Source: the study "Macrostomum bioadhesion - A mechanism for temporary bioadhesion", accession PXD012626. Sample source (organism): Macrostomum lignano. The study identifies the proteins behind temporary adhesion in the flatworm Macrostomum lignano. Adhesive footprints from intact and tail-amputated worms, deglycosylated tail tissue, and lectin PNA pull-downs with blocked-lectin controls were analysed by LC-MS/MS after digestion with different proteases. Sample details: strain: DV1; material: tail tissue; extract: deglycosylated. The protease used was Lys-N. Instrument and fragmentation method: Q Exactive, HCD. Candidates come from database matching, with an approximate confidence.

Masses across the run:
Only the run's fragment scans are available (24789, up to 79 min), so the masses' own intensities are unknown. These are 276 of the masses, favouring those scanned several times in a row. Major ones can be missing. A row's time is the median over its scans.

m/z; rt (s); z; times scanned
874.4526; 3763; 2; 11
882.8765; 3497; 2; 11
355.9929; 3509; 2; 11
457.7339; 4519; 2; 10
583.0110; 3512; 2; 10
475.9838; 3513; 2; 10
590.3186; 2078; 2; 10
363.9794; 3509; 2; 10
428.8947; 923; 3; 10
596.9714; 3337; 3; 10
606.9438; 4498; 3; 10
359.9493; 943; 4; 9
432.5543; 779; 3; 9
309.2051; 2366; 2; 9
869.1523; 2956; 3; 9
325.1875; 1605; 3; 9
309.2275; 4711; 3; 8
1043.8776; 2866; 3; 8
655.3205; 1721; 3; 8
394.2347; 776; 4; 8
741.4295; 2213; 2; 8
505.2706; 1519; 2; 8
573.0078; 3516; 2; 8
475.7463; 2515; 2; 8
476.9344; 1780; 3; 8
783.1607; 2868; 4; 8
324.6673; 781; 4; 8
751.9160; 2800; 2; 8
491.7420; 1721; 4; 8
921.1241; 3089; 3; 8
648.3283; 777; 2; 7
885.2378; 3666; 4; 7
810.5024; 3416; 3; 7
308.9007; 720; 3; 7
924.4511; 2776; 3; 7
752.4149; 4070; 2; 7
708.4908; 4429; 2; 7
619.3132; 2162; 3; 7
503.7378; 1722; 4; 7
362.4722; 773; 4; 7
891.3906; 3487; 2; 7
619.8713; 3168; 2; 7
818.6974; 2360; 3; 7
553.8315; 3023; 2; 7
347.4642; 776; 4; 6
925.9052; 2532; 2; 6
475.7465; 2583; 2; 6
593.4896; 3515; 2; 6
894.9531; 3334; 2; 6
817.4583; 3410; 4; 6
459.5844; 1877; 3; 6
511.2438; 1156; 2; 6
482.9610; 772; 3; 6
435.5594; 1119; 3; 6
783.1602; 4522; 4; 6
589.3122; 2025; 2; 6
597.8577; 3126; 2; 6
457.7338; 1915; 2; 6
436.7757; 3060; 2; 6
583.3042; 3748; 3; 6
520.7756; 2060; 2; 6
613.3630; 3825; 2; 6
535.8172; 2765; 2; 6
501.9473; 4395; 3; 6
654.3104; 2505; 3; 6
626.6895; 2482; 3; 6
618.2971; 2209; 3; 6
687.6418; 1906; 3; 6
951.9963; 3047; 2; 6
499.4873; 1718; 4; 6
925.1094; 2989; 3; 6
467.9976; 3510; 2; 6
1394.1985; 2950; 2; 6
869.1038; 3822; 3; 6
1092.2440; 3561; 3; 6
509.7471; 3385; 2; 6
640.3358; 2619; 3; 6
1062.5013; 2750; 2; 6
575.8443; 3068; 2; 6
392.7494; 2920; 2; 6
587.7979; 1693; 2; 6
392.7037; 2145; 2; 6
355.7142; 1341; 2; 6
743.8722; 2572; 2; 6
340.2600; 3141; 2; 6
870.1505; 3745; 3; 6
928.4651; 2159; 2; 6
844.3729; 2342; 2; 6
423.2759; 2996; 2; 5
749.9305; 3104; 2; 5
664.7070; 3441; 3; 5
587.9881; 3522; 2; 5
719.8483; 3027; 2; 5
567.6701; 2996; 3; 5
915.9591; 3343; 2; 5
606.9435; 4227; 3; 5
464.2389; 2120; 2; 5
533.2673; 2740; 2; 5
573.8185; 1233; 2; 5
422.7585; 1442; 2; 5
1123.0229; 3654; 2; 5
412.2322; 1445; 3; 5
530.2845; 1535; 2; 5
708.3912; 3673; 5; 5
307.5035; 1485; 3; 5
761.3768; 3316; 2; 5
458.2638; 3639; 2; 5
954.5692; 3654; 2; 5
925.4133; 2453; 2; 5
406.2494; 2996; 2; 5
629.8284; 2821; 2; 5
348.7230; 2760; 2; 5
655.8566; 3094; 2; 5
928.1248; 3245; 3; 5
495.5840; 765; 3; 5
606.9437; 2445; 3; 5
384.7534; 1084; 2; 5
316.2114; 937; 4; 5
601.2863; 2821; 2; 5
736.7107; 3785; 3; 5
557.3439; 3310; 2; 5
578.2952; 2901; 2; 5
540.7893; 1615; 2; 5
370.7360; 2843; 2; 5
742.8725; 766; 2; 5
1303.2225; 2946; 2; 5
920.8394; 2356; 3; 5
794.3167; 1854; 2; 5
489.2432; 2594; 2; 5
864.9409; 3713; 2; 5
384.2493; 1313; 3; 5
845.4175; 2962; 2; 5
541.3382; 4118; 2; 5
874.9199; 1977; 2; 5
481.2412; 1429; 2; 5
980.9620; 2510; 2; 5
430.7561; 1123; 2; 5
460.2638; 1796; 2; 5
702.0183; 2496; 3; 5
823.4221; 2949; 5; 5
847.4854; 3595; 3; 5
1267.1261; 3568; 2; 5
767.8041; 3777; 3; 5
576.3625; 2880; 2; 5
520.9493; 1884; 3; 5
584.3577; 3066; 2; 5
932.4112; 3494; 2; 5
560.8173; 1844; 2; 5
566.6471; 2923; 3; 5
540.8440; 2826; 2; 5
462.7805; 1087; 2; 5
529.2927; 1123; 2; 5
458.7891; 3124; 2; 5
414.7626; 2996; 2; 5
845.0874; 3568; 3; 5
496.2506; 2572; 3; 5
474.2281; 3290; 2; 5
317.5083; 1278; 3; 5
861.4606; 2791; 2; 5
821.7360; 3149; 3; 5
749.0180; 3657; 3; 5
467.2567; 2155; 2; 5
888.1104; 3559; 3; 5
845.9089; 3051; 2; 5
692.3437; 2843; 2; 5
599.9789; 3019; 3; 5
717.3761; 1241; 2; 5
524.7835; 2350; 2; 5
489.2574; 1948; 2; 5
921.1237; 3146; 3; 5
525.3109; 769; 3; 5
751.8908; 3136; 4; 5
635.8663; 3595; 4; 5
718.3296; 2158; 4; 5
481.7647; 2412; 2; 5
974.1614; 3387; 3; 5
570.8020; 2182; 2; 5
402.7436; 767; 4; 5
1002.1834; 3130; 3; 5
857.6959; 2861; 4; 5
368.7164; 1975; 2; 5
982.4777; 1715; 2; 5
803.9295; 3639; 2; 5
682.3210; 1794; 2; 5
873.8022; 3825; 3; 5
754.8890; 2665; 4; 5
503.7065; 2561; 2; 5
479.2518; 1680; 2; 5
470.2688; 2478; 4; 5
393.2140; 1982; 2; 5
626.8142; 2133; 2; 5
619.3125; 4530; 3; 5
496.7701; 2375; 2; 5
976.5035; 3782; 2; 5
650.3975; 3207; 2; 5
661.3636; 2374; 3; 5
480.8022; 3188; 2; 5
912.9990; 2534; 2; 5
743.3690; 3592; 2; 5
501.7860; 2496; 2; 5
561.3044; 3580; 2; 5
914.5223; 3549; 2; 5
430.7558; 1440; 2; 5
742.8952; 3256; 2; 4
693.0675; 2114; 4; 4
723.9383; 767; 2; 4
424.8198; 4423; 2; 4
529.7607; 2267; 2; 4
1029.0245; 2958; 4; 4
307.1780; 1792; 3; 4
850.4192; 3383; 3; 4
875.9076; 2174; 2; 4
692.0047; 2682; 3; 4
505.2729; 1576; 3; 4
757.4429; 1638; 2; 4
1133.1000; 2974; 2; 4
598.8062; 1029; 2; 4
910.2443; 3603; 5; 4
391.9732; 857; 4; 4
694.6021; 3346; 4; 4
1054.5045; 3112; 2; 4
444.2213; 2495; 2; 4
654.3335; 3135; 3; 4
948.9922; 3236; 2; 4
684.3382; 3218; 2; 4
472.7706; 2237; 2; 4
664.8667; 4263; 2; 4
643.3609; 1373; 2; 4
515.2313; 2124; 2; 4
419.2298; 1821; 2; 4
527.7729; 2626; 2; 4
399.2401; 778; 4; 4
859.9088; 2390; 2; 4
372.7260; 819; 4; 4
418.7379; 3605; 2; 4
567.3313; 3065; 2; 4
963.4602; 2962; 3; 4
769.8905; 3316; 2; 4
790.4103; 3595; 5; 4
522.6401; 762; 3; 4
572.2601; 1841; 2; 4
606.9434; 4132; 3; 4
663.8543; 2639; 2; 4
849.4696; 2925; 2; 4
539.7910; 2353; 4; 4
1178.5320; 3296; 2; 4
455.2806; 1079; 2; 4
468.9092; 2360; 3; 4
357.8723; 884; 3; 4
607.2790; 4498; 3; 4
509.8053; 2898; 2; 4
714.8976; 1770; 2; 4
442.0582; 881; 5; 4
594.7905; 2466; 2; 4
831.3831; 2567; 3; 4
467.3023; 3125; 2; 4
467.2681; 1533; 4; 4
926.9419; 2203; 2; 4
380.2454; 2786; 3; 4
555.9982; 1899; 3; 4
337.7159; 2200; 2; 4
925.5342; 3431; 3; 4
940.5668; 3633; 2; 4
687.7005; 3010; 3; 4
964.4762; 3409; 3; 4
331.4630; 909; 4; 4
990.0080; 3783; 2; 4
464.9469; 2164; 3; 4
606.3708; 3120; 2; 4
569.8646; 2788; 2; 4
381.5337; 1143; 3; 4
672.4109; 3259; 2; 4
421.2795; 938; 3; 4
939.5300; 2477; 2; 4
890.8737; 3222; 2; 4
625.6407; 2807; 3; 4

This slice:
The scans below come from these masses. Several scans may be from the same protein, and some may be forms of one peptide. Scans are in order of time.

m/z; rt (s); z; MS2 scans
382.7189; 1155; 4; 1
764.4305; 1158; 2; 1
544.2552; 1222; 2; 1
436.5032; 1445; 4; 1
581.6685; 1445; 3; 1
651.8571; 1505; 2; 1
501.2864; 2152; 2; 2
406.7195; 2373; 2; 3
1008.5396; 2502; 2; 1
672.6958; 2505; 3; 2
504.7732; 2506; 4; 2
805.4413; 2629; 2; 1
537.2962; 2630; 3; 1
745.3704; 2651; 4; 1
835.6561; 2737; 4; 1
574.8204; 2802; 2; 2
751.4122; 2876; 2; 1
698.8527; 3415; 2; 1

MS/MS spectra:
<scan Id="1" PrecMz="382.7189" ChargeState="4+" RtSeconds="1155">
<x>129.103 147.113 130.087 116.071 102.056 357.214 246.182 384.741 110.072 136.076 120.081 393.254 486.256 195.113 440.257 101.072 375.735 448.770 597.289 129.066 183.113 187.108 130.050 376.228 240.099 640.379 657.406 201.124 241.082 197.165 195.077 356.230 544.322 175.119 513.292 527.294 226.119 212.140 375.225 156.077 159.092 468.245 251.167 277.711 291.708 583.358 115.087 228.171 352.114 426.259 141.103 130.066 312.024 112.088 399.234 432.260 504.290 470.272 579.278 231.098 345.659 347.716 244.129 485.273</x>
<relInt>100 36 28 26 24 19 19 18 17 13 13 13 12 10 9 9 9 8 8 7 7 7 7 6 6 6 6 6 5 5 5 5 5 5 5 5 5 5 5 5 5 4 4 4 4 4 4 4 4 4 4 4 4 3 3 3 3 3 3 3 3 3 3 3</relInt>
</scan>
Match: KLARLEGQEQEVK (confidence 0.99)
Fragment assignments:
- 101.072: imm(Q)
- 102.056: imm(E)
- 112.088: imm(R-NH3)
- 129.103: y1-H2O
- 130.087: y1-NH3
- 147.113: y1
- 228.171: y2-H2O
- 246.182: y2
- 291.708: b5 2+
- 347.716: b6-NH3 2+
- 356.230: b6 2+
- 357.214: y3-H2O
- 375.225: y3
- 375.735: b7-H2O 2+
- 376.228: b7-NH3 2+
- 384.741: b7 2+
- 399.234: int(RLE)
- 440.257: b8-NH3 2+
- 448.770: b8 2+
- 470.272: int(ARLE)
- 485.273: y4-H2O
- 486.256: y4-NH3
- 504.290: b9-H2O 2+
- 513.292: b9 2+

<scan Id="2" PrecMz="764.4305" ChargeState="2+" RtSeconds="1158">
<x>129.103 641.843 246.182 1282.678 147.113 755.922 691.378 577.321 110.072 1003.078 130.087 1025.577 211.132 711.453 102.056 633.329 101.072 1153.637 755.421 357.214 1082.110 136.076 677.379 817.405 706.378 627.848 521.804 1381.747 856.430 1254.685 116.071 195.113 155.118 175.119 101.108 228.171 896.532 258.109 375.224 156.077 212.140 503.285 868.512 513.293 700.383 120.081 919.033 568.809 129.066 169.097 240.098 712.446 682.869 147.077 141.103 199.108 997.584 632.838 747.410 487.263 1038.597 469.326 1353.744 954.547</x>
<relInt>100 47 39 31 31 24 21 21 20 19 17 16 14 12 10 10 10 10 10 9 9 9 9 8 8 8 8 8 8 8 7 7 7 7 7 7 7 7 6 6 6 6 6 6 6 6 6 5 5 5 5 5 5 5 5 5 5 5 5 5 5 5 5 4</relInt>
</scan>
Same neutral mass as scan 1, at another charge and at about the same time. Shared peaks include that scan's b9 2+, y1, y2 and y3.
Match: KLARLEGQEQEVK (confidence 0.99)
Fragment assignments:
- 101.072: imm(Q)
- 101.108: a1
- 102.056: imm(E)
- 129.103: y1-H2O
- 130.087: y1-NH3
- 147.113: y1
- 228.171: y2-H2O
- 240.098: int(QE-H2O)
- 246.182: y2
- 258.109: int(QE)
- 357.214: y3-H2O
- 375.224: y3
- 469.326: b4
- 503.285: y4
- 513.293: b9 2+
- 568.809: b10-NH3 2+
- 577.321: b10 2+
- 632.838: b11-H2O 2+
- 633.329: b11-NH3 2+
- 641.843: b11 2+
- 682.869: b12-NH3 2+
- 691.378: b12 2+
- 700.383: y12 2+
- 711.453: b6
- 755.421: p-H2O 2+
- 755.922: p-NH3 2+
- 817.405: y7
- 896.532: b8
- 997.584: a9
- 1025.577: b9
- 1153.637: b10
- 1254.685: a11
- 1282.678: b11
- 1353.744: a12
- 1381.747: b12

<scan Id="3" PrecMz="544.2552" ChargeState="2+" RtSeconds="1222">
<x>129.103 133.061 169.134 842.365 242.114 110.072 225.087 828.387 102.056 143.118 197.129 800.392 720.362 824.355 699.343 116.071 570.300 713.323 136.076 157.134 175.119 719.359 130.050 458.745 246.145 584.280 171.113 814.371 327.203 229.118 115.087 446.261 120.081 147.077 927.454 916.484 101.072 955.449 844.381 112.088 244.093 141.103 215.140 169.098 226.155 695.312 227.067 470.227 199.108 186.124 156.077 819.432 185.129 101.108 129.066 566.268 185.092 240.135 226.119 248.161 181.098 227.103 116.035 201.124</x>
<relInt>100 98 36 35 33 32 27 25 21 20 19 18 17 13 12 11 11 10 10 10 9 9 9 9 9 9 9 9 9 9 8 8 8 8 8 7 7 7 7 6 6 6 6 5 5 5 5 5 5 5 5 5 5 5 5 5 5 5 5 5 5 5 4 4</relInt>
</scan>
Match: unidentified

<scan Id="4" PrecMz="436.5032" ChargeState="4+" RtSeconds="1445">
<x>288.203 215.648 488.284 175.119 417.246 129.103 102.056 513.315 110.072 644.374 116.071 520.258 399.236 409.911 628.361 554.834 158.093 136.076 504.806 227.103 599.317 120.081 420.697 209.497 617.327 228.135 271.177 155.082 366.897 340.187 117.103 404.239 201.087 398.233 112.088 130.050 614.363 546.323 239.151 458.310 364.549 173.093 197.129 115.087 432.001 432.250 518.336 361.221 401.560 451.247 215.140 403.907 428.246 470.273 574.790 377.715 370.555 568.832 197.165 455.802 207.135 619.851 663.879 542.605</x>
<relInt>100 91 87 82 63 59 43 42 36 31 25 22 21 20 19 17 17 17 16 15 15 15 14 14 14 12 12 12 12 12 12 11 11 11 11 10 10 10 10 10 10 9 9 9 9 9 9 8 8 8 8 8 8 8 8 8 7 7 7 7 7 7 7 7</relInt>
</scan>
Match: KLRDRLKDTEAELR (confidence 0.99)
Fragment assignments:
- 102.056: imm(E)
- 112.088: imm(R-NH3)
- 158.093: y1-NH3
- 173.093: int(EA-CO)
- 175.119: y1
- 201.087: int(EA)
- 271.177: y2-NH3
- 288.203: y2
- 399.236: y3-H2O
- 417.246: y3
- 432.001: p-H2O 4+
- 432.250: p-NH3 4+
- 455.802: b7 2+
- 470.273: y4-H2O
- 488.284: y4
- 504.806: b8-NH3 2+
- 513.315: b4
- 554.834: b9-H2O 2+
- 599.317: y5-H2O
- 617.327: y5
- 619.851: b10-NH3 2+
- 628.361: b10 2+
- 663.879: b11 2+

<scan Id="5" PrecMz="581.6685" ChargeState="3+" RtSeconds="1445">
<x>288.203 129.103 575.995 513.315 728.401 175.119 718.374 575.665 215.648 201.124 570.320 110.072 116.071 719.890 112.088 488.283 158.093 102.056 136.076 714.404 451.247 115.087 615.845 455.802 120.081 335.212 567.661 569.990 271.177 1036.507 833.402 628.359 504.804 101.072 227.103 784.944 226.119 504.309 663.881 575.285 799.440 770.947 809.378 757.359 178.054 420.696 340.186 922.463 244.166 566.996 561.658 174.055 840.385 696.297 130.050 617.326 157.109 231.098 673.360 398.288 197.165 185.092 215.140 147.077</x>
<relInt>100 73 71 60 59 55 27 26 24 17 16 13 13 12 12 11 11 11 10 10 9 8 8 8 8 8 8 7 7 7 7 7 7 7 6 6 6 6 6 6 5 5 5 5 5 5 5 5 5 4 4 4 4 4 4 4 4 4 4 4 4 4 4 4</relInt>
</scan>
The same neutral mass as scan 4, at another charge and at about the same time. Shared peaks include that scan's b4, b7 2+, b10 2+, b11 2+, y1, y2, y4 and y5.
Match: KLRDRLKDTEAELR (confidence 0.99)
Fragment assignments:
- 102.056: imm(E)
- 112.088: imm(R-NH3)
- 157.109: y1-H2O
- 158.093: y1-NH3
- 175.119: y1
- 231.098: int(TE)
- 271.177: y2-NH3
- 288.203: y2
- 335.212: b5 2+
- 398.288: b3
- 455.802: b7 2+
- 488.283: y4
- 504.309: b8-H2O 2+
- 504.804: b8-NH3 2+
- 513.315: b4
- 575.665: p-H2O 3+
- 575.995: p-NH3 3+
- 615.845: y10 2+
- 617.326: y5
- 628.359: b10 2+
- 663.881: b11 2+
- 673.360: y11 2+
- 718.374: y6
- 719.890: b12-NH3 2+
- 728.401: b12 2+
- 784.944: b13 2+
- 799.440: y13-NH3 2+
- 833.402: y7

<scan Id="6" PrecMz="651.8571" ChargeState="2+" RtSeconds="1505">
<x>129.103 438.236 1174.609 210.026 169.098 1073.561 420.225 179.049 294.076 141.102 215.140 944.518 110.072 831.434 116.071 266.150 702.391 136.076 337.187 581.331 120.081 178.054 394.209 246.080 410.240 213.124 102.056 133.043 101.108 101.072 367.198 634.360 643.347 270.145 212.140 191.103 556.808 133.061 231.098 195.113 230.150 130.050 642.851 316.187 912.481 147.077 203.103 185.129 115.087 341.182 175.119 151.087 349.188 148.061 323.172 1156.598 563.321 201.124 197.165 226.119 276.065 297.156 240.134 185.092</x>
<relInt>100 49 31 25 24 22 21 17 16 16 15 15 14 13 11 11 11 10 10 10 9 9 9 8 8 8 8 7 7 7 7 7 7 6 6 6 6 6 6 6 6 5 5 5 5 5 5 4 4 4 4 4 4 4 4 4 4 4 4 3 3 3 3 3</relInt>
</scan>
Match: KTELENRLQTA (confidence 0.99)
Fragment assignments:
- 101.072: imm(Q)
- 101.108: a1
- 102.056: imm(E)
- 191.103: y2
- 212.140: b2-H2O
- 213.124: b2-NH3
- 230.150: b2
- 341.182: b3-H2O
- 556.808: b9 2+
- 642.851: p-H2O 2+
- 643.347: p-NH3 2+
- 702.391: y6
- 831.434: y7
- 944.518: y8
- 1073.561: y9
- 1156.598: y10-H2O
- 1174.609: y10

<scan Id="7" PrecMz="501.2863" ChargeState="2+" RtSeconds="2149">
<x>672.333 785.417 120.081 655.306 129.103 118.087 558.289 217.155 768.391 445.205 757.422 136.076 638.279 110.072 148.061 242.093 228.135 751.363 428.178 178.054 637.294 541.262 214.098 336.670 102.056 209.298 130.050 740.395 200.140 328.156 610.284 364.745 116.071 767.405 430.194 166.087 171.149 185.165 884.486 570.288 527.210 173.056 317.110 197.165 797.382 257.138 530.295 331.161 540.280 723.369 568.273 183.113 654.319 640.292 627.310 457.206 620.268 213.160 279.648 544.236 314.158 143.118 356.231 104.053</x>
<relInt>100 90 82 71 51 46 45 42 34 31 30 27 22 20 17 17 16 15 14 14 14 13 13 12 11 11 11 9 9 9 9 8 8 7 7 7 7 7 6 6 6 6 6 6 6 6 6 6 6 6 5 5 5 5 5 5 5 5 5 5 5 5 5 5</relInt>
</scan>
Match: KSDNLNIVV (confidence 0.99)
Fragment assignments:
- 118.087: y1
- 185.165: int(IV-CO)
- 200.140: int(NL-CO)
- 213.160: int(IV)
- 214.098: b4-H2O 2+
- 217.155: y2
- 228.135: int(NL)
- 279.648: b5 2+
- 317.110: int(SDN)
- 328.156: b6-NH3 2+
- 331.161: b3
- 336.670: b6 2+
- 428.178: b4-NH3
- 430.194: int(SDNL)
- 445.205: b4
- 457.206: int(DNLN)
- 530.295: a5
- 540.280: b5-H2O
- 541.262: b5-NH3
- 558.289: b5
- 654.319: b6-H2O
- 655.306: b6-NH3
- 672.333: b6
- 757.422: a7
- 767.405: b7-H2O
- 768.391: b7-NH3
- 785.417: b7
- 884.486: b8

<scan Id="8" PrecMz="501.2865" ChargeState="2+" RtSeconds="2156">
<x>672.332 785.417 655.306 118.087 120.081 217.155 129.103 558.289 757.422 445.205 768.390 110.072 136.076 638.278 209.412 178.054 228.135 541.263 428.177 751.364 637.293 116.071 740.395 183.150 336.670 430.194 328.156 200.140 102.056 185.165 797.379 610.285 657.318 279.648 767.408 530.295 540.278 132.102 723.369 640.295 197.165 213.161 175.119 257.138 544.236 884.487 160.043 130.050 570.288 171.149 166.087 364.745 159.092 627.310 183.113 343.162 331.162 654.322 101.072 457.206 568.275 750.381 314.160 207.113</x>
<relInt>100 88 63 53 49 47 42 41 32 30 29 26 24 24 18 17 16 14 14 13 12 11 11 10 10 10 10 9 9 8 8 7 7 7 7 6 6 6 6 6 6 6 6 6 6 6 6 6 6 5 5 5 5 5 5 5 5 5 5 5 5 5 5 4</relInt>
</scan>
Same precursor as scan 7 and at about the same time. Shared peaks include scan 7's b5, b5 2+, b6, b6 2+, b7, b8, y1 and y2.
Match: KSDNLNIVV (confidence 0.99)
Fragment assignments:
- 118.087: y1
- 185.165: int(IV-CO)
- 200.140: int(NL-CO)
- 213.161: int(IV)
- 217.155: y2
- 228.135: int(NL)
- 279.648: b5 2+
- 328.156: b6-NH3 2+
- 331.162: b3
- 336.670: b6 2+
- 343.162: int(DNL)
- 428.177: b4-NH3
- 430.194: int(SDNL)
- 445.205: b4
- 457.206: int(DNLN)
- 530.295: a5
- 540.278: b5-H2O
- 541.263: b5-NH3
- 558.289: b5
- 654.322: b6-H2O
- 655.306: b6-NH3
- 672.332: b6
- 757.422: a7
- 767.408: b7-H2O
- 768.390: b7-NH3
- 785.417: b7
- 884.487: b8

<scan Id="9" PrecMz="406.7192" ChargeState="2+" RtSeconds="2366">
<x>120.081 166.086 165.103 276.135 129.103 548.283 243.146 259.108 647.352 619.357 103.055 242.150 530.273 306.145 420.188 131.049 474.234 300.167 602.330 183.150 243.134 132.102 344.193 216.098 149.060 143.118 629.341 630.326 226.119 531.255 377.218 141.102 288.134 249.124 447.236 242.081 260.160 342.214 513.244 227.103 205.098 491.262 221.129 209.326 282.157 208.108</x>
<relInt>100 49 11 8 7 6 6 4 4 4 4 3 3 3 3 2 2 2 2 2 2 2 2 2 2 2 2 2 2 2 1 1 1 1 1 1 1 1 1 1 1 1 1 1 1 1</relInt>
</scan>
Match: KNTFGVF (confidence 0.99)
Fragment assignments:
- 120.081: imm(F)
- 166.086: y1
- 205.098: int(FG)
- 216.098: int(NT)
- 221.129: int(TF-CO)
- 226.119: b2-NH3
- 243.146: b2
- 249.124: int(TF)
- 288.134: int(TFG-H2O)
- 306.145: int(TFG)
- 344.193: b3
- 420.188: int(NTFG)
- 474.234: b4-NH3
- 491.262: b4
- 530.273: b5-H2O
- 531.255: b5-NH3
- 548.283: b5
- 619.357: a6
- 629.341: b6-H2O
- 630.326: b6-NH3
- 647.352: b6

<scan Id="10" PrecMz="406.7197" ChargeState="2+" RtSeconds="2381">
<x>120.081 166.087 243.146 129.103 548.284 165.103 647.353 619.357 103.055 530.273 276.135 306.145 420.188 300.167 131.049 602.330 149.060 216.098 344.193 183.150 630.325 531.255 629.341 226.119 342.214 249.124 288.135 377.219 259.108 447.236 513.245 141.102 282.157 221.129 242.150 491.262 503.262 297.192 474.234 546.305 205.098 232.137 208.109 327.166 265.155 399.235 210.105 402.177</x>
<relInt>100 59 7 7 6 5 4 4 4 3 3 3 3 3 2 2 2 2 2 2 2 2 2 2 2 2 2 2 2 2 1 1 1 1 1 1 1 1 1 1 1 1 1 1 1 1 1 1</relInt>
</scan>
The same precursor as scan 9 and at about the same time. Recurring here: that scan's b2, b3, b4, b5, b6 and y1.
Match: KNTFGVF (confidence 0.99)
Fragment assignments:
- 120.081: imm(F)
- 166.087: y1
- 205.098: int(FG)
- 216.098: int(NT)
- 221.129: int(TF-CO)
- 226.119: b2-NH3
- 243.146: b2
- 249.124: int(TF)
- 265.155: y2
- 288.135: int(TFG-H2O)
- 306.145: int(TFG)
- 327.166: b3-NH3
- 344.193: b3
- 420.188: int(NTFG)
- 474.234: b4-NH3
- 491.262: b4
- 530.273: b5-H2O
- 531.255: b5-NH3
- 548.284: b5
- 619.357: a6
- 629.341: b6-H2O
- 630.325: b6-NH3
- 647.353: b6

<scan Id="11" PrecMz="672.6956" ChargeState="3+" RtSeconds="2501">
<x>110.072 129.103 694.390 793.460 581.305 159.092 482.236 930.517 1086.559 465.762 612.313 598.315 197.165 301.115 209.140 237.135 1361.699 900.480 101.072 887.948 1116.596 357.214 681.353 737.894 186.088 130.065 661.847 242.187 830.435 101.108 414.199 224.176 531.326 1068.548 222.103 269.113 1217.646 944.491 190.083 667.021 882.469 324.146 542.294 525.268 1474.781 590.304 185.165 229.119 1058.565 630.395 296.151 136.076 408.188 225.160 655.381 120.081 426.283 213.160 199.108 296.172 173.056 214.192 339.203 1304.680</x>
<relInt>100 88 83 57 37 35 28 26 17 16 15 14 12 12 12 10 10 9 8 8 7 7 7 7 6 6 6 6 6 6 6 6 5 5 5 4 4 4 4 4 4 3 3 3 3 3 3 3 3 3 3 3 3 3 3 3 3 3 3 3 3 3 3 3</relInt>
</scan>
Match: KLDGQLGSTWHVIVGRSY (confidence 0.99)
Fragment assignments:
- 101.072: imm(Q)
- 101.108: a1
- 110.072: imm(H)
- 136.076: imm(Y)
- 159.092: imm(W)
- 173.056: int(DG)
- 185.165: int(VI-CO)
- 186.088: int(GQ)
- 199.108: b4-NH3 2+
- 209.140: int(HV-CO)
- 213.160: int(VI)
- 214.192: a2
- 224.176: b2-H2O
- 225.160: b2-NH3
- 229.119: int(LD)
- 237.135: int(HV)
- 242.187: b2
- 269.113: y2
- 296.151: int(WH-CO)
- 301.115: int(DGQ)
- 324.146: int(WH)
- 339.203: b3-H2O
- 357.214: b3
- 408.188: y3-NH3
- 414.199: int(LDGQ)
- 426.283: int(IVGR)
- 465.762: y8 2+
- 482.236: y4
- 525.268: b5-NH3
- 542.294: b5
- 581.305: y5
- 612.313: b11 2+
- 655.381: b6
- 661.847: b12 2+
- 667.021: p-NH3 3+
- 681.353: y12 2+
- 694.390: y6
- 737.894: y13 2+
- 793.460: y7
- 830.435: y15 2+
- 882.469: b9-H2O
- 887.948: y16 2+
- 900.480: b9
- 930.517: y8
- 944.491: y17 2+
- 1058.565: a10
- 1068.548: b10-H2O
- 1086.559: b10
- 1116.596: y9
- 1217.646: y10
- 1304.680: y11
- 1361.699: y12
- 1474.781: y13

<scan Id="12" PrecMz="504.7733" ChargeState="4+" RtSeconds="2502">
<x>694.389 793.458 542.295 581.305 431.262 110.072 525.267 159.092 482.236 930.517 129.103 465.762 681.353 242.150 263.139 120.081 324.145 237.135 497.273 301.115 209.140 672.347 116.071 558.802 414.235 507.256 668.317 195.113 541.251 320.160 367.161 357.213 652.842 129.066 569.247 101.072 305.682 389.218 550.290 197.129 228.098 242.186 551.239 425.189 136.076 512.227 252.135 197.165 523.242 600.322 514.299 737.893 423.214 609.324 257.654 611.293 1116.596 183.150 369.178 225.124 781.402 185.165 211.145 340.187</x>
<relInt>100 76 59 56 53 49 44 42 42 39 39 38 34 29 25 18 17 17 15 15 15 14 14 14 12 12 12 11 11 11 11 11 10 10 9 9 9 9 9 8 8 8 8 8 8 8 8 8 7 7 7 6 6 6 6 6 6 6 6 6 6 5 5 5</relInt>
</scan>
Same neutral mass as scan 11, at another charge and at about the same time. Recurring here: scan 11's y5, y6, y7, y8, y8 2+, y9, y12 2+ and y13 2+.
Match: KLDGQLGSTWHVIVGRSY (confidence 0.99)
Fragment assignments:
- 101.072: imm(Q)
- 110.072: imm(H)
- 136.076: imm(Y)
- 159.092: imm(W)
- 209.140: int(HV-CO)
- 237.135: int(HV)
- 242.150: int(QL)
- 242.186: b2
- 263.139: b5-NH3 2+
- 301.115: int(DGQ)
- 324.145: int(WH)
- 340.187: b3-NH3
- 357.213: b3
- 414.235: b4
- 423.214: int(WHV)
- 465.762: y8 2+
- 482.236: y4
- 512.227: int(STWH)
- 514.299: a5
- 525.267: b5-NH3
- 542.295: b5
- 550.290: y9-NH3 2+
- 558.802: y9 2+
- 581.305: y5
- 600.322: y10-H2O 2+
- 609.324: y10 2+
- 652.842: y11 2+
- 672.347: y12-H2O 2+
- 681.353: y12 2+
- 694.389: y6
- 737.893: y13 2+
- 793.458: y7
- 930.517: y8
- 1116.596: y9

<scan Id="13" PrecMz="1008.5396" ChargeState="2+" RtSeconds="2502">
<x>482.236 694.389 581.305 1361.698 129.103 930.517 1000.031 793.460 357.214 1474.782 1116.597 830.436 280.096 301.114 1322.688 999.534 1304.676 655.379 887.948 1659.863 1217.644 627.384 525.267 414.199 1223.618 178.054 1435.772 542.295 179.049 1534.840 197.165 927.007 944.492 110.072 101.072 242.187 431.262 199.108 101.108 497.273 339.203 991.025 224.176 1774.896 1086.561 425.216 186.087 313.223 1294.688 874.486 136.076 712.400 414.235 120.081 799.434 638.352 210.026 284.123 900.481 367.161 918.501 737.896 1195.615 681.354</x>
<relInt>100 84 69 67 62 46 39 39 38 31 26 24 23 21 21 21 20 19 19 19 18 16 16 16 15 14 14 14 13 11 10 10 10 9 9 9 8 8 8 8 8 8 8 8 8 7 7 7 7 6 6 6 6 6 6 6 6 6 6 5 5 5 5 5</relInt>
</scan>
The same neutral mass as scan 11, in a different charge state and at about the same time. The peaks in common include that scan's y11, y12, y12 2+, y13, y13 2+, y15 2+, y16 2+ and y17 2+.
Match: KLDGQLGSTWHVIVGRSY (confidence 0.99)
Fragment assignments:
- 101.072: imm(Q)
- 101.108: a1
- 110.072: imm(H)
- 136.076: imm(Y)
- 186.087: int(GQ)
- 224.176: b2-H2O
- 242.187: b2
- 301.114: int(DGQ)
- 339.203: b3-H2O
- 357.214: b3
- 414.199: int(LDGQ)
- 414.235: b4
- 425.216: y3
- 482.236: y4
- 525.267: b5-NH3
- 542.295: b5
- 581.305: y5
- 627.384: a6
- 638.352: b6-NH3
- 655.379: b6
- 681.354: y12 2+
- 694.389: y6
- 712.400: b7
- 737.896: y13 2+
- 793.460: y7
- 799.434: b8
- 830.436: y15 2+
- 874.486: b16 2+
- 887.948: y16 2+
- 900.481: b9
- 930.517: y8
- 944.492: y17 2+
- 999.534: p-H2O 2+
- 1000.031: p-NH3 2+
- 1086.561: b10
- 1116.597: y9
- 1217.644: y10
- 1223.618: b11
- 1294.688: a12
- 1304.676: y11
- 1322.688: b12
- 1361.698: y12
- 1435.772: b13
- 1474.782: y13
- 1534.840: b14
- 1659.863: y15
- 1774.896: y16

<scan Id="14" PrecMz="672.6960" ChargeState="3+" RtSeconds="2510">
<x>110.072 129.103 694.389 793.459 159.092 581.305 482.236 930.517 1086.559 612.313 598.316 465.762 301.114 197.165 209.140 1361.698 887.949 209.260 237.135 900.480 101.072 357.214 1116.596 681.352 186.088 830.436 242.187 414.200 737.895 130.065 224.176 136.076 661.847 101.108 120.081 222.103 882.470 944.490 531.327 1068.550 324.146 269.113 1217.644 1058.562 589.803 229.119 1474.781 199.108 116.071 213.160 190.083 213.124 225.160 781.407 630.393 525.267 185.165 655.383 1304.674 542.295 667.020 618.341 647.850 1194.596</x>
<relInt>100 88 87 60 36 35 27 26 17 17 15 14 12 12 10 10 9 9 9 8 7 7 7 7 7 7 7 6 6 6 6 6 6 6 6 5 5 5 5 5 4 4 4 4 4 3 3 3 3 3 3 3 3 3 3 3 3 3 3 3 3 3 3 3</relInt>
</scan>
The same precursor as scan 11 and at about the same time. Recurring here: scan 11's y11, y12, y12 2+, y13, y13 2+, y15 2+, y16 2+ and y17 2+.
Match: KLDGQLGSTWHVIVGRSY (confidence 0.99)
Fragment assignments:
- 101.072: imm(Q)
- 101.108: a1
- 110.072: imm(H)
- 136.076: imm(Y)
- 159.092: imm(W)
- 185.165: int(VI-CO)
- 186.088: int(GQ)
- 199.108: b4-NH3 2+
- 209.140: int(HV-CO)
- 213.160: int(VI)
- 224.176: b2-H2O
- 225.160: b2-NH3
- 229.119: int(LD)
- 237.135: int(HV)
- 242.187: b2
- 269.113: y2
- 301.114: int(DGQ)
- 324.146: int(WH)
- 357.214: b3
- 414.200: int(LDGQ)
- 465.762: y8 2+
- 482.236: y4
- 525.267: b5-NH3
- 542.295: b5
- 581.305: y5
- 612.313: b11 2+
- 655.383: b6
- 661.847: b12 2+
- 667.020: p-NH3 3+
- 681.352: y12 2+
- 694.389: y6
- 737.895: y13 2+
- 793.459: y7
- 830.436: y15 2+
- 882.470: b9-H2O
- 887.949: y16 2+
- 900.480: b9
- 930.517: y8
- 944.490: y17 2+
- 1058.562: a10
- 1068.550: b10-H2O
- 1086.559: b10
- 1116.596: y9
- 1217.644: y10
- 1304.674: y11
- 1361.698: y12
- 1474.781: y13

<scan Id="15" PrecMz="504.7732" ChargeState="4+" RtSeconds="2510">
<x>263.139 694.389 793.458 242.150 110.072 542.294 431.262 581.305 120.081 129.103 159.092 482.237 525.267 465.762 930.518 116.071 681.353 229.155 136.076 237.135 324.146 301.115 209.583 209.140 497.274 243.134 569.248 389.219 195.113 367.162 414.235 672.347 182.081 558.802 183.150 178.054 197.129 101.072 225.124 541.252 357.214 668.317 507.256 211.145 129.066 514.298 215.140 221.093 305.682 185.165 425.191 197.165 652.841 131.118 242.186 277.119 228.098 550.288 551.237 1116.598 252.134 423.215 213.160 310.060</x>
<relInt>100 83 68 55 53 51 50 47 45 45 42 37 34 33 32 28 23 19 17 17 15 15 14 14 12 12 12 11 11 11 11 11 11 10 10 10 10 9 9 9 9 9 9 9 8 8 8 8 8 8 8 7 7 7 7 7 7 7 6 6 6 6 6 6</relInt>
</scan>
Same precursor as scan 12 and at about the same time. Recurring here: scan 12's y6, y7, y8, y8 2+, y9, y9 2+, y11 2+ and y12 2+.
Match: KLDGQLGSTWHVIVGRSY (confidence 0.99)
Fragment assignments:
- 101.072: imm(Q)
- 110.072: imm(H)
- 136.076: imm(Y)
- 159.092: imm(W)
- 182.081: y1
- 185.165: int(VI-CO)
- 209.140: int(HV-CO)
- 213.160: int(VI)
- 237.135: int(HV)
- 242.150: int(QL)
- 242.186: b2
- 263.139: b5-NH3 2+
- 301.115: int(DGQ)
- 324.146: int(WH)
- 357.214: b3
- 414.235: b4
- 423.215: int(WHV)
- 425.191: int(TWH)
- 465.762: y8 2+
- 482.237: y4
- 514.298: a5
- 525.267: b5-NH3
- 542.294: b5
- 550.288: y9-NH3 2+
- 558.802: y9 2+
- 581.305: y5
- 652.841: y11 2+
- 672.347: y12-H2O 2+
- 681.353: y12 2+
- 694.389: y6
- 793.458: y7
- 930.518: y8
- 1116.598: y9

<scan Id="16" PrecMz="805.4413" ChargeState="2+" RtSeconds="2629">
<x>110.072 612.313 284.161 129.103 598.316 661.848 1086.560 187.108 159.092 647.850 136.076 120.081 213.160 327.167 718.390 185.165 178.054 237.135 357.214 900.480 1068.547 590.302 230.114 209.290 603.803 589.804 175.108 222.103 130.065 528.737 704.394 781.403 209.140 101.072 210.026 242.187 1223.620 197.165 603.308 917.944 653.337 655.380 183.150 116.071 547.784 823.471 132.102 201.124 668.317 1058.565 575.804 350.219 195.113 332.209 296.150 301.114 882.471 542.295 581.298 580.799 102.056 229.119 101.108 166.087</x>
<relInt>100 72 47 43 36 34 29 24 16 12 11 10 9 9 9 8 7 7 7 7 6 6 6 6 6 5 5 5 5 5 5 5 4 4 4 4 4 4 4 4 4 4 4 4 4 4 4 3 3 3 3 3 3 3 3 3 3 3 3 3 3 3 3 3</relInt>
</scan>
Relative to scan 15, the neutral mass is about 406.20 Da lighter. The peaks in common include that scan's b2, b3 and b5. Moved by the same mass: that scan's y5 to 175.108 (y2 here).
Match: KLDGQLGSTWHVIVG (confidence 0.99)
Fragment assignments:
- 101.072: imm(Q)
- 101.108: a1
- 110.072: imm(H)
- 159.092: imm(W)
- 175.108: y2
- 185.165: int(VI-CO)
- 201.124: int(LD-CO)
- 209.140: int(HV-CO)
- 213.160: int(VI)
- 229.119: int(LD)
- 237.135: int(HV)
- 242.187: b2
- 301.114: int(DGQ)
- 350.219: int(HVI)
- 357.214: b3
- 542.295: b5
- 603.308: b11-H2O 2+
- 603.803: b11-NH3 2+
- 612.313: b11 2+
- 653.337: b12-NH3 2+
- 655.380: b6
- 661.848: b12 2+
- 718.390: b13 2+
- 882.471: b9-H2O
- 900.480: b9
- 1058.565: a10
- 1068.547: b10-H2O
- 1086.560: b10
- 1223.620: b11

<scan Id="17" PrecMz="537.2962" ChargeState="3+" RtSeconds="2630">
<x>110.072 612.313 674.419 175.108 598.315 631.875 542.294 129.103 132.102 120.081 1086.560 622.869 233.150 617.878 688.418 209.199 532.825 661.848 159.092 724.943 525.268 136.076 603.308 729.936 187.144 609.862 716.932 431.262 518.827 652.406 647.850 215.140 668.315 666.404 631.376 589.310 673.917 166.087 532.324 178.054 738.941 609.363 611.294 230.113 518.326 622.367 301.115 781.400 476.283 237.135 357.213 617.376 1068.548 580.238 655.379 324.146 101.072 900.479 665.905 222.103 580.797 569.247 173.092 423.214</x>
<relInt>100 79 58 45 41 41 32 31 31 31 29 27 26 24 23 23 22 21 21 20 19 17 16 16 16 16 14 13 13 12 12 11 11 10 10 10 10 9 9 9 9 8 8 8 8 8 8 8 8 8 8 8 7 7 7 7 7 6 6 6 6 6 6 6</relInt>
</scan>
The same neutral mass as scan 16, in a different charge state and at about the same time. Recurring here: scan 16's b3, b5, b6, b9, b10, b11 2+, b12 2+ and y2.
Match: KLDGQLGSTWHVIVG (confidence 0.99)
Fragment assignments:
- 101.072: imm(Q)
- 110.072: imm(H)
- 159.092: imm(W)
- 175.108: y2
- 301.115: int(DGQ)
- 357.213: b3
- 423.214: int(WHV)
- 525.268: b5-NH3
- 542.294: b5
- 603.308: b11-H2O 2+
- 612.313: b11 2+
- 655.379: b6
- 661.848: b12 2+
- 900.479: b9
- 1068.548: b10-H2O
- 1086.560: b10

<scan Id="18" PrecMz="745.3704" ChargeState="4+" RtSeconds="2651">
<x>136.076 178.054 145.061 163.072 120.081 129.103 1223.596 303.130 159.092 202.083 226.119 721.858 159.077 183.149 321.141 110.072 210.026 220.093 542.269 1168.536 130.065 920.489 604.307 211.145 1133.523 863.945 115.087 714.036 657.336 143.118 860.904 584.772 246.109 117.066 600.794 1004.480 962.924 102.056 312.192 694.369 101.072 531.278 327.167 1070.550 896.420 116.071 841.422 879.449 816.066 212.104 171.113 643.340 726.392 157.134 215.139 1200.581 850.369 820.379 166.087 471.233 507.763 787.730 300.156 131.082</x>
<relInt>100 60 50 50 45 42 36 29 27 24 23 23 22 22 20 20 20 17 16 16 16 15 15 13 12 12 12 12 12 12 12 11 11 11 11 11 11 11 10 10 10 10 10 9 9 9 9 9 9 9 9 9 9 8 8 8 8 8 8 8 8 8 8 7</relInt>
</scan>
Match: KRFFDANYTGIEYDALAARGGEPITGSG via the M+2 peak (confidence 0.90)
Fragment assignments:
- 102.056: imm(E)
- 120.081: imm(F)
- 131.082: int(TG-CO)
- 136.076: imm(Y)
- 143.118: int(GI-CO)
- 145.061: y2-H2O
- 159.077: int(TG)
- 163.072: y2
- 171.113: int(GI)
- 183.149: int(PI-CO)
- 202.083: y3-H2O
- 211.145: int(PI)
- 215.139: int(IT)
- 220.093: y3
- 246.109: int(TGS)
- 300.156: int(GIE)
- 303.130: y4-H2O
- 312.192: int(PIT)
- 321.141: y4
- 531.278: y6
- 600.794: b10 2+
- 657.336: b11 2+
- 694.369: b5
- 721.858: b12 2+
- 816.066: b22 3+
- 860.904: b14 2+
- 879.449: b7
- 896.420: b15 2+
- 1200.581: b10
- 1223.596: b22 2+

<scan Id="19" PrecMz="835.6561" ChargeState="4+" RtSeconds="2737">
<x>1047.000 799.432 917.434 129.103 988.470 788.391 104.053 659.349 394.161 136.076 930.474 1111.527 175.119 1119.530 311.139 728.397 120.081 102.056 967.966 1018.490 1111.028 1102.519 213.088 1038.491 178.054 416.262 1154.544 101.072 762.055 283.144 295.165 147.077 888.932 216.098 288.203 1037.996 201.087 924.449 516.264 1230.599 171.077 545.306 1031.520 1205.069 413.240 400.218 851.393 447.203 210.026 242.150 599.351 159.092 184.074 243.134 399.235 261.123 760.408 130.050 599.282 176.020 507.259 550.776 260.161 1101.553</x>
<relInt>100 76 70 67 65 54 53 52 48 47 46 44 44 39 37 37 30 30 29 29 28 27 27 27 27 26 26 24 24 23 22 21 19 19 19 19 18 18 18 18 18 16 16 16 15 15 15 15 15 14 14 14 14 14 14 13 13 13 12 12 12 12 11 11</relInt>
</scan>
Match: KAQASLEAMTSQGTSAGRAFDELAEENEQLR via the M+1 peak (confidence 0.99)
Fragment assignments:
- 101.072: imm(Q)
- 102.056: imm(E)
- 104.053: imm(M)
- 120.081: imm(F)
- 175.119: y1
- 201.087: int(EA)
- 216.098: int(SQ)
- 242.150: int(QL)
- 243.134: int(LE)
- 288.203: y2
- 399.235: b4
- 400.218: b8 2+
- 416.262: y3
- 507.259: b10-H2O 2+
- 516.264: b10 2+
- 545.306: y4
- 550.776: b11-H2O 2+
- 599.351: b6
- 659.349: y5
- 728.397: b7
- 788.391: y6
- 799.432: b8
- 888.932: y15 2+
- 917.434: y7
- 924.449: y16 2+
- 930.474: b9
- 967.966: y17 2+
- 988.470: y8
- 1018.490: y18 2+
- 1031.520: b10
- 1037.996: y19-H2O 2+
- 1038.491: y19-NH3 2+
- 1047.000: y19 2+
- 1101.553: y9
- 1102.519: y20-NH3 2+
- 1111.028: y20 2+
- 1111.527: y20 2+ isotope
- 1119.530: b22 2+
- 1154.544: y21 2+
- 1205.069: y22 2+
- 1230.599: y10

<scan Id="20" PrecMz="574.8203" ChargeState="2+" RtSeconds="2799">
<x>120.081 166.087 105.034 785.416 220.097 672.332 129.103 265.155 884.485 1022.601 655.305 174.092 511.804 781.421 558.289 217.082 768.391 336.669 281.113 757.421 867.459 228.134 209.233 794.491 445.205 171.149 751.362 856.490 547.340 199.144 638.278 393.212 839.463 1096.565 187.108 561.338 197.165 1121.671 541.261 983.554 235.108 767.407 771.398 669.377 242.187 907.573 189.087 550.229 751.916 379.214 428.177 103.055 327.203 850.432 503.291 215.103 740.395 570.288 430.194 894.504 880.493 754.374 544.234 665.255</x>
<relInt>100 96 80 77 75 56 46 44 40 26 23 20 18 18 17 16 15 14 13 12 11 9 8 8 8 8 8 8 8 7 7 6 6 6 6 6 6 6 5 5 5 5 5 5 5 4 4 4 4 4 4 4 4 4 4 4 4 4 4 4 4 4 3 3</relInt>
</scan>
Compared with scan 8, this peptide measures about 147.07 Da heavier. Shared peaks include scan 8's b4, b5, b6, b6 2+, b7 and b8. Shifted by that mass: scan 8's y1 to 265.155 (y2 here).
Match: KSDNLNIVVF (confidence 0.99)
Fragment assignments:
- 120.081: imm(F)
- 166.087: y1
- 171.149: int(VV-CO)
- 199.144: int(VV)
- 228.134: int(NL)
- 265.155: y2
- 327.203: int(NIV)
- 336.669: b6 2+
- 393.212: b7 2+
- 428.177: b4-NH3
- 430.194: int(SDNL)
- 445.205: b4
- 541.261: b5-NH3
- 558.289: b5
- 655.305: b6-NH3
- 672.332: b6
- 757.421: a7
- 767.407: b7-H2O
- 768.391: b7-NH3
- 785.416: b7
- 856.490: a8
- 867.459: b8-NH3
- 884.485: b8
- 983.554: b9

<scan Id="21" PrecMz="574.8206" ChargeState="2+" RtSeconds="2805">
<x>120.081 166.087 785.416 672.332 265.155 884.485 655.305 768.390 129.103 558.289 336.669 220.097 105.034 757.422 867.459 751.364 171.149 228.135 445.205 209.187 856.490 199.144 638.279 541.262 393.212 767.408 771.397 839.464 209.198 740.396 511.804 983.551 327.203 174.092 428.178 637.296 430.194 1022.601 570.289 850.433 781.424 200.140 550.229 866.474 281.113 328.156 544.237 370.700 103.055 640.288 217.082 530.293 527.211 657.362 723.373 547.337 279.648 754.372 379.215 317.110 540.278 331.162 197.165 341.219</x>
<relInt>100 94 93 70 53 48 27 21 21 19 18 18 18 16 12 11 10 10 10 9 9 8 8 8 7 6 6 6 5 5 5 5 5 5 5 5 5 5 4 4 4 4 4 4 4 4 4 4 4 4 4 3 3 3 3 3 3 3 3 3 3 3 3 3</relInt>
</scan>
The same precursor as scan 20 and at about the same time. The peaks in common include scan 20's b6, b6 2+, b7, b7 2+, b8, b9, y1 and y2.
Match: KSDNLNIVVF (confidence 0.99)
Fragment assignments:
- 120.081: imm(F)
- 166.087: y1
- 171.149: int(VV-CO)
- 199.144: int(VV)
- 200.140: int(NL-CO)
- 228.135: int(NL)
- 265.155: y2
- 279.648: b5 2+
- 317.110: int(SDN)
- 327.203: int(NIV)
- 328.156: b6-NH3 2+
- 331.162: b3
- 336.669: b6 2+
- 341.219: int(LNI)
- 393.212: b7 2+
- 428.178: b4-NH3
- 430.194: int(SDNL)
- 445.205: b4
- 530.293: a5
- 540.278: b5-H2O
- 541.262: b5-NH3
- 558.289: b5
- 655.305: b6-NH3
- 672.332: b6
- 757.422: a7
- 767.408: b7-H2O
- 768.390: b7-NH3
- 785.416: b7
- 856.490: a8
- 866.474: b8-H2O
- 867.459: b8-NH3
- 884.485: b8
- 983.551: b9

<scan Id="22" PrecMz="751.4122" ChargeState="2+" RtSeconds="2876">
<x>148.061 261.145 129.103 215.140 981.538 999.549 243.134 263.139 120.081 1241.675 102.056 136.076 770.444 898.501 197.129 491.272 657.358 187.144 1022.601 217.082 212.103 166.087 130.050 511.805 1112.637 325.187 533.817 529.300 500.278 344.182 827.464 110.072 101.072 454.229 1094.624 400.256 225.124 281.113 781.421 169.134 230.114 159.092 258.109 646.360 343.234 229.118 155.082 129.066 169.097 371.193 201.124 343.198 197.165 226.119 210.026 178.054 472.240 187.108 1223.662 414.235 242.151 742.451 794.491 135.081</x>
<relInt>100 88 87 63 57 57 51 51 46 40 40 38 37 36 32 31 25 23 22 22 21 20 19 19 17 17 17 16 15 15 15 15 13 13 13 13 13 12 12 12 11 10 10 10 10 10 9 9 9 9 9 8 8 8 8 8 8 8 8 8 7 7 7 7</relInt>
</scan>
Match: KSALEQIGATIEIE (confidence 0.99)
Fragment assignments:
- 101.072: imm(Q)
- 102.056: imm(E)
- 129.066: int(GA)
- 130.050: y1-H2O
- 148.061: y1
- 187.144: int(TI-CO)
- 197.129: int(TI-H2O)
- 212.103: int(GAT-H2O)
- 215.140: int(TI)
- 230.114: int(GAT)
- 242.151: int(QI)
- 243.134: y2-H2O
- 258.109: int(EQ)
- 261.145: y2
- 343.198: int(IGAT)
- 344.182: int(TIE)
- 371.193: int(LEQ)
- 400.256: b4
- 414.235: b8 2+
- 491.272: b10-H2O 2+
- 500.278: b10 2+
- 529.300: b5
- 657.358: b6
- 742.451: a7
- 770.444: b7
- 827.464: b8
- 898.501: b9
- 981.538: b10-H2O
- 999.549: b10
- 1094.624: b11-H2O
- 1112.637: b11
- 1223.662: b12-H2O
- 1241.675: b12

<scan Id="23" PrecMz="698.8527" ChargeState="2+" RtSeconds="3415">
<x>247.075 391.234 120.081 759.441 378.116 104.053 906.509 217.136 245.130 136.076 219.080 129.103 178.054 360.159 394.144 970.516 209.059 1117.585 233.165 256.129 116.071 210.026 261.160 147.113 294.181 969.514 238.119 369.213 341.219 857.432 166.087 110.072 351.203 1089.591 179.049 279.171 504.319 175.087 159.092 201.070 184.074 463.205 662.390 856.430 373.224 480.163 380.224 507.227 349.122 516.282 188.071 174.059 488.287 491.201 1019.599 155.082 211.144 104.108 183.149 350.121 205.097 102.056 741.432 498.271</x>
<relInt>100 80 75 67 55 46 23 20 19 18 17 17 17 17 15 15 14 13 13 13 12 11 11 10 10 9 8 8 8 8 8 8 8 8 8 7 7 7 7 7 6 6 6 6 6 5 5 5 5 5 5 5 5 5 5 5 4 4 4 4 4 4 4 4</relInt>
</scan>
Match: MDMLFPGTLPFK (confidence 0.99)
Fragment assignments:
- 104.053: imm(M)
- 120.081: imm(F)
- 129.103: y1-H2O
- 147.113: y1
- 155.082: int(PG)
- 183.149: int(LP-CO)
- 211.144: int(LP)
- 217.136: int(ML-CO)
- 219.080: a2
- 233.165: int(LF-CO)
- 238.119: int(PGT-H2O)
- 245.130: int(ML)
- 247.075: b2
- 256.129: int(PGT)
- 261.160: int(LF)
- 294.181: y2
- 350.121: a3
- 360.159: int(DML)
- 369.213: int(PGTL)
- 373.224: y3-H2O
- 378.116: b3
- 380.224: y7 2+
- 391.234: y3
- 463.205: a4
- 491.201: b4
- 504.319: y4
- 507.227: int(DMLF)
- 662.390: y6
- 741.432: y7-H2O
- 759.441: y7
- 906.509: y8
- 1019.599: y9

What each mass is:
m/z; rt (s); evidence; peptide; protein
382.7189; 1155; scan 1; KLARLEGQEQEVK; Endoplasmic reticulum transmembrane protein (A0A267E7D0)
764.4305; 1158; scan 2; KLARLEGQEQEVK; Endoplasmic reticulum transmembrane protein (A0A267E7D0)
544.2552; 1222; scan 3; no label; -
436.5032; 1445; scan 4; KLRDRLKDTEAELR; Endoplasmic reticulum transmembrane protein (A0A267E7D0)
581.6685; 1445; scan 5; KLRDRLKDTEAELR; Endoplasmic reticulum transmembrane protein (A0A267E7D0)
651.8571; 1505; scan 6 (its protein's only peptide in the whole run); KTELENRLQTA; LTD domain-containing protein (A0A267FNW1) (rests on one peptide)
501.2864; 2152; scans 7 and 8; KSDNLNIVV; ATP-dependent DNA helicase (A0A1I8H8S6)
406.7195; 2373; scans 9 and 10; KNTFGVF; ATP-dependent DNA helicase (A0A1I8H8S6)
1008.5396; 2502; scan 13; KLDGQLGSTWHVIVGRSY; ATP-dependent DNA helicase (A0A1I8H8S6)
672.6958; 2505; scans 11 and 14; KLDGQLGSTWHVIVGRSY; ATP-dependent DNA helicase (A0A1I8H8S6)
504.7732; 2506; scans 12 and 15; KLDGQLGSTWHVIVGRSY; ATP-dependent DNA helicase (A0A1I8H8S6)
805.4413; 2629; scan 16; KLDGQLGSTWHVIVG; ATP-dependent DNA helicase (A0A1I8H8S6)
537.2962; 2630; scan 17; KLDGQLGSTWHVIVG; ATP-dependent DNA helicase (A0A1I8H8S6)
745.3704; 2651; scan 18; KRFFDANYTGIEYDALAARGGEPITGSG via the M+2 peak; Microtubule-associated protein RP/EB family member 1 (A0A267GS60)
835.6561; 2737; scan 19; KAQASLEAMTSQGTSAGRAFDELAEENEQLR via the M+1 peak; Endoplasmic reticulum transmembrane protein (A0A267E7D0)
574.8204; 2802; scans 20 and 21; KSDNLNIVVF; ATP-dependent DNA helicase (A0A1I8H8S6)
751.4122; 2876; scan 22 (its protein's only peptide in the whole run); KSALEQIGATIEIE; Large ribosomal subunit protein bL12 C-terminal domain-containing protein (A0A267FXZ2) (rests on one peptide)
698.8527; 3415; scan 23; MDMLFPGTLPFK; Microtubule-associated protein RP/EB family member 1 (A0A267GS60)

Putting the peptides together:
- Scans 1, 2, 4, 5 and 19: 3 peptides of Endoplasmic reticulum transmembrane protein (BOX15_Mlig023493g1, A0A267E7D0). These scans cover residues 181-225 and 227-239 of its 242 residues.
- Scans 7, 8, 9, 10, 11, 12, 13, 14, 15, 16, 17, 20 and 21: 5 peptides of ATP-dependent DNA helicase (A0A1I8H8S6). These scans cover residues 2630-2647 and 2655-2671 of its 4888 residues.
- Scans 18 and 23: 2 peptides of Microtubule-associated protein RP/EB family member 1 (BOX15_Mlig033627g2, A0A267GS60). These scans cover residues 51-62 and 115-142 of its 315 residues.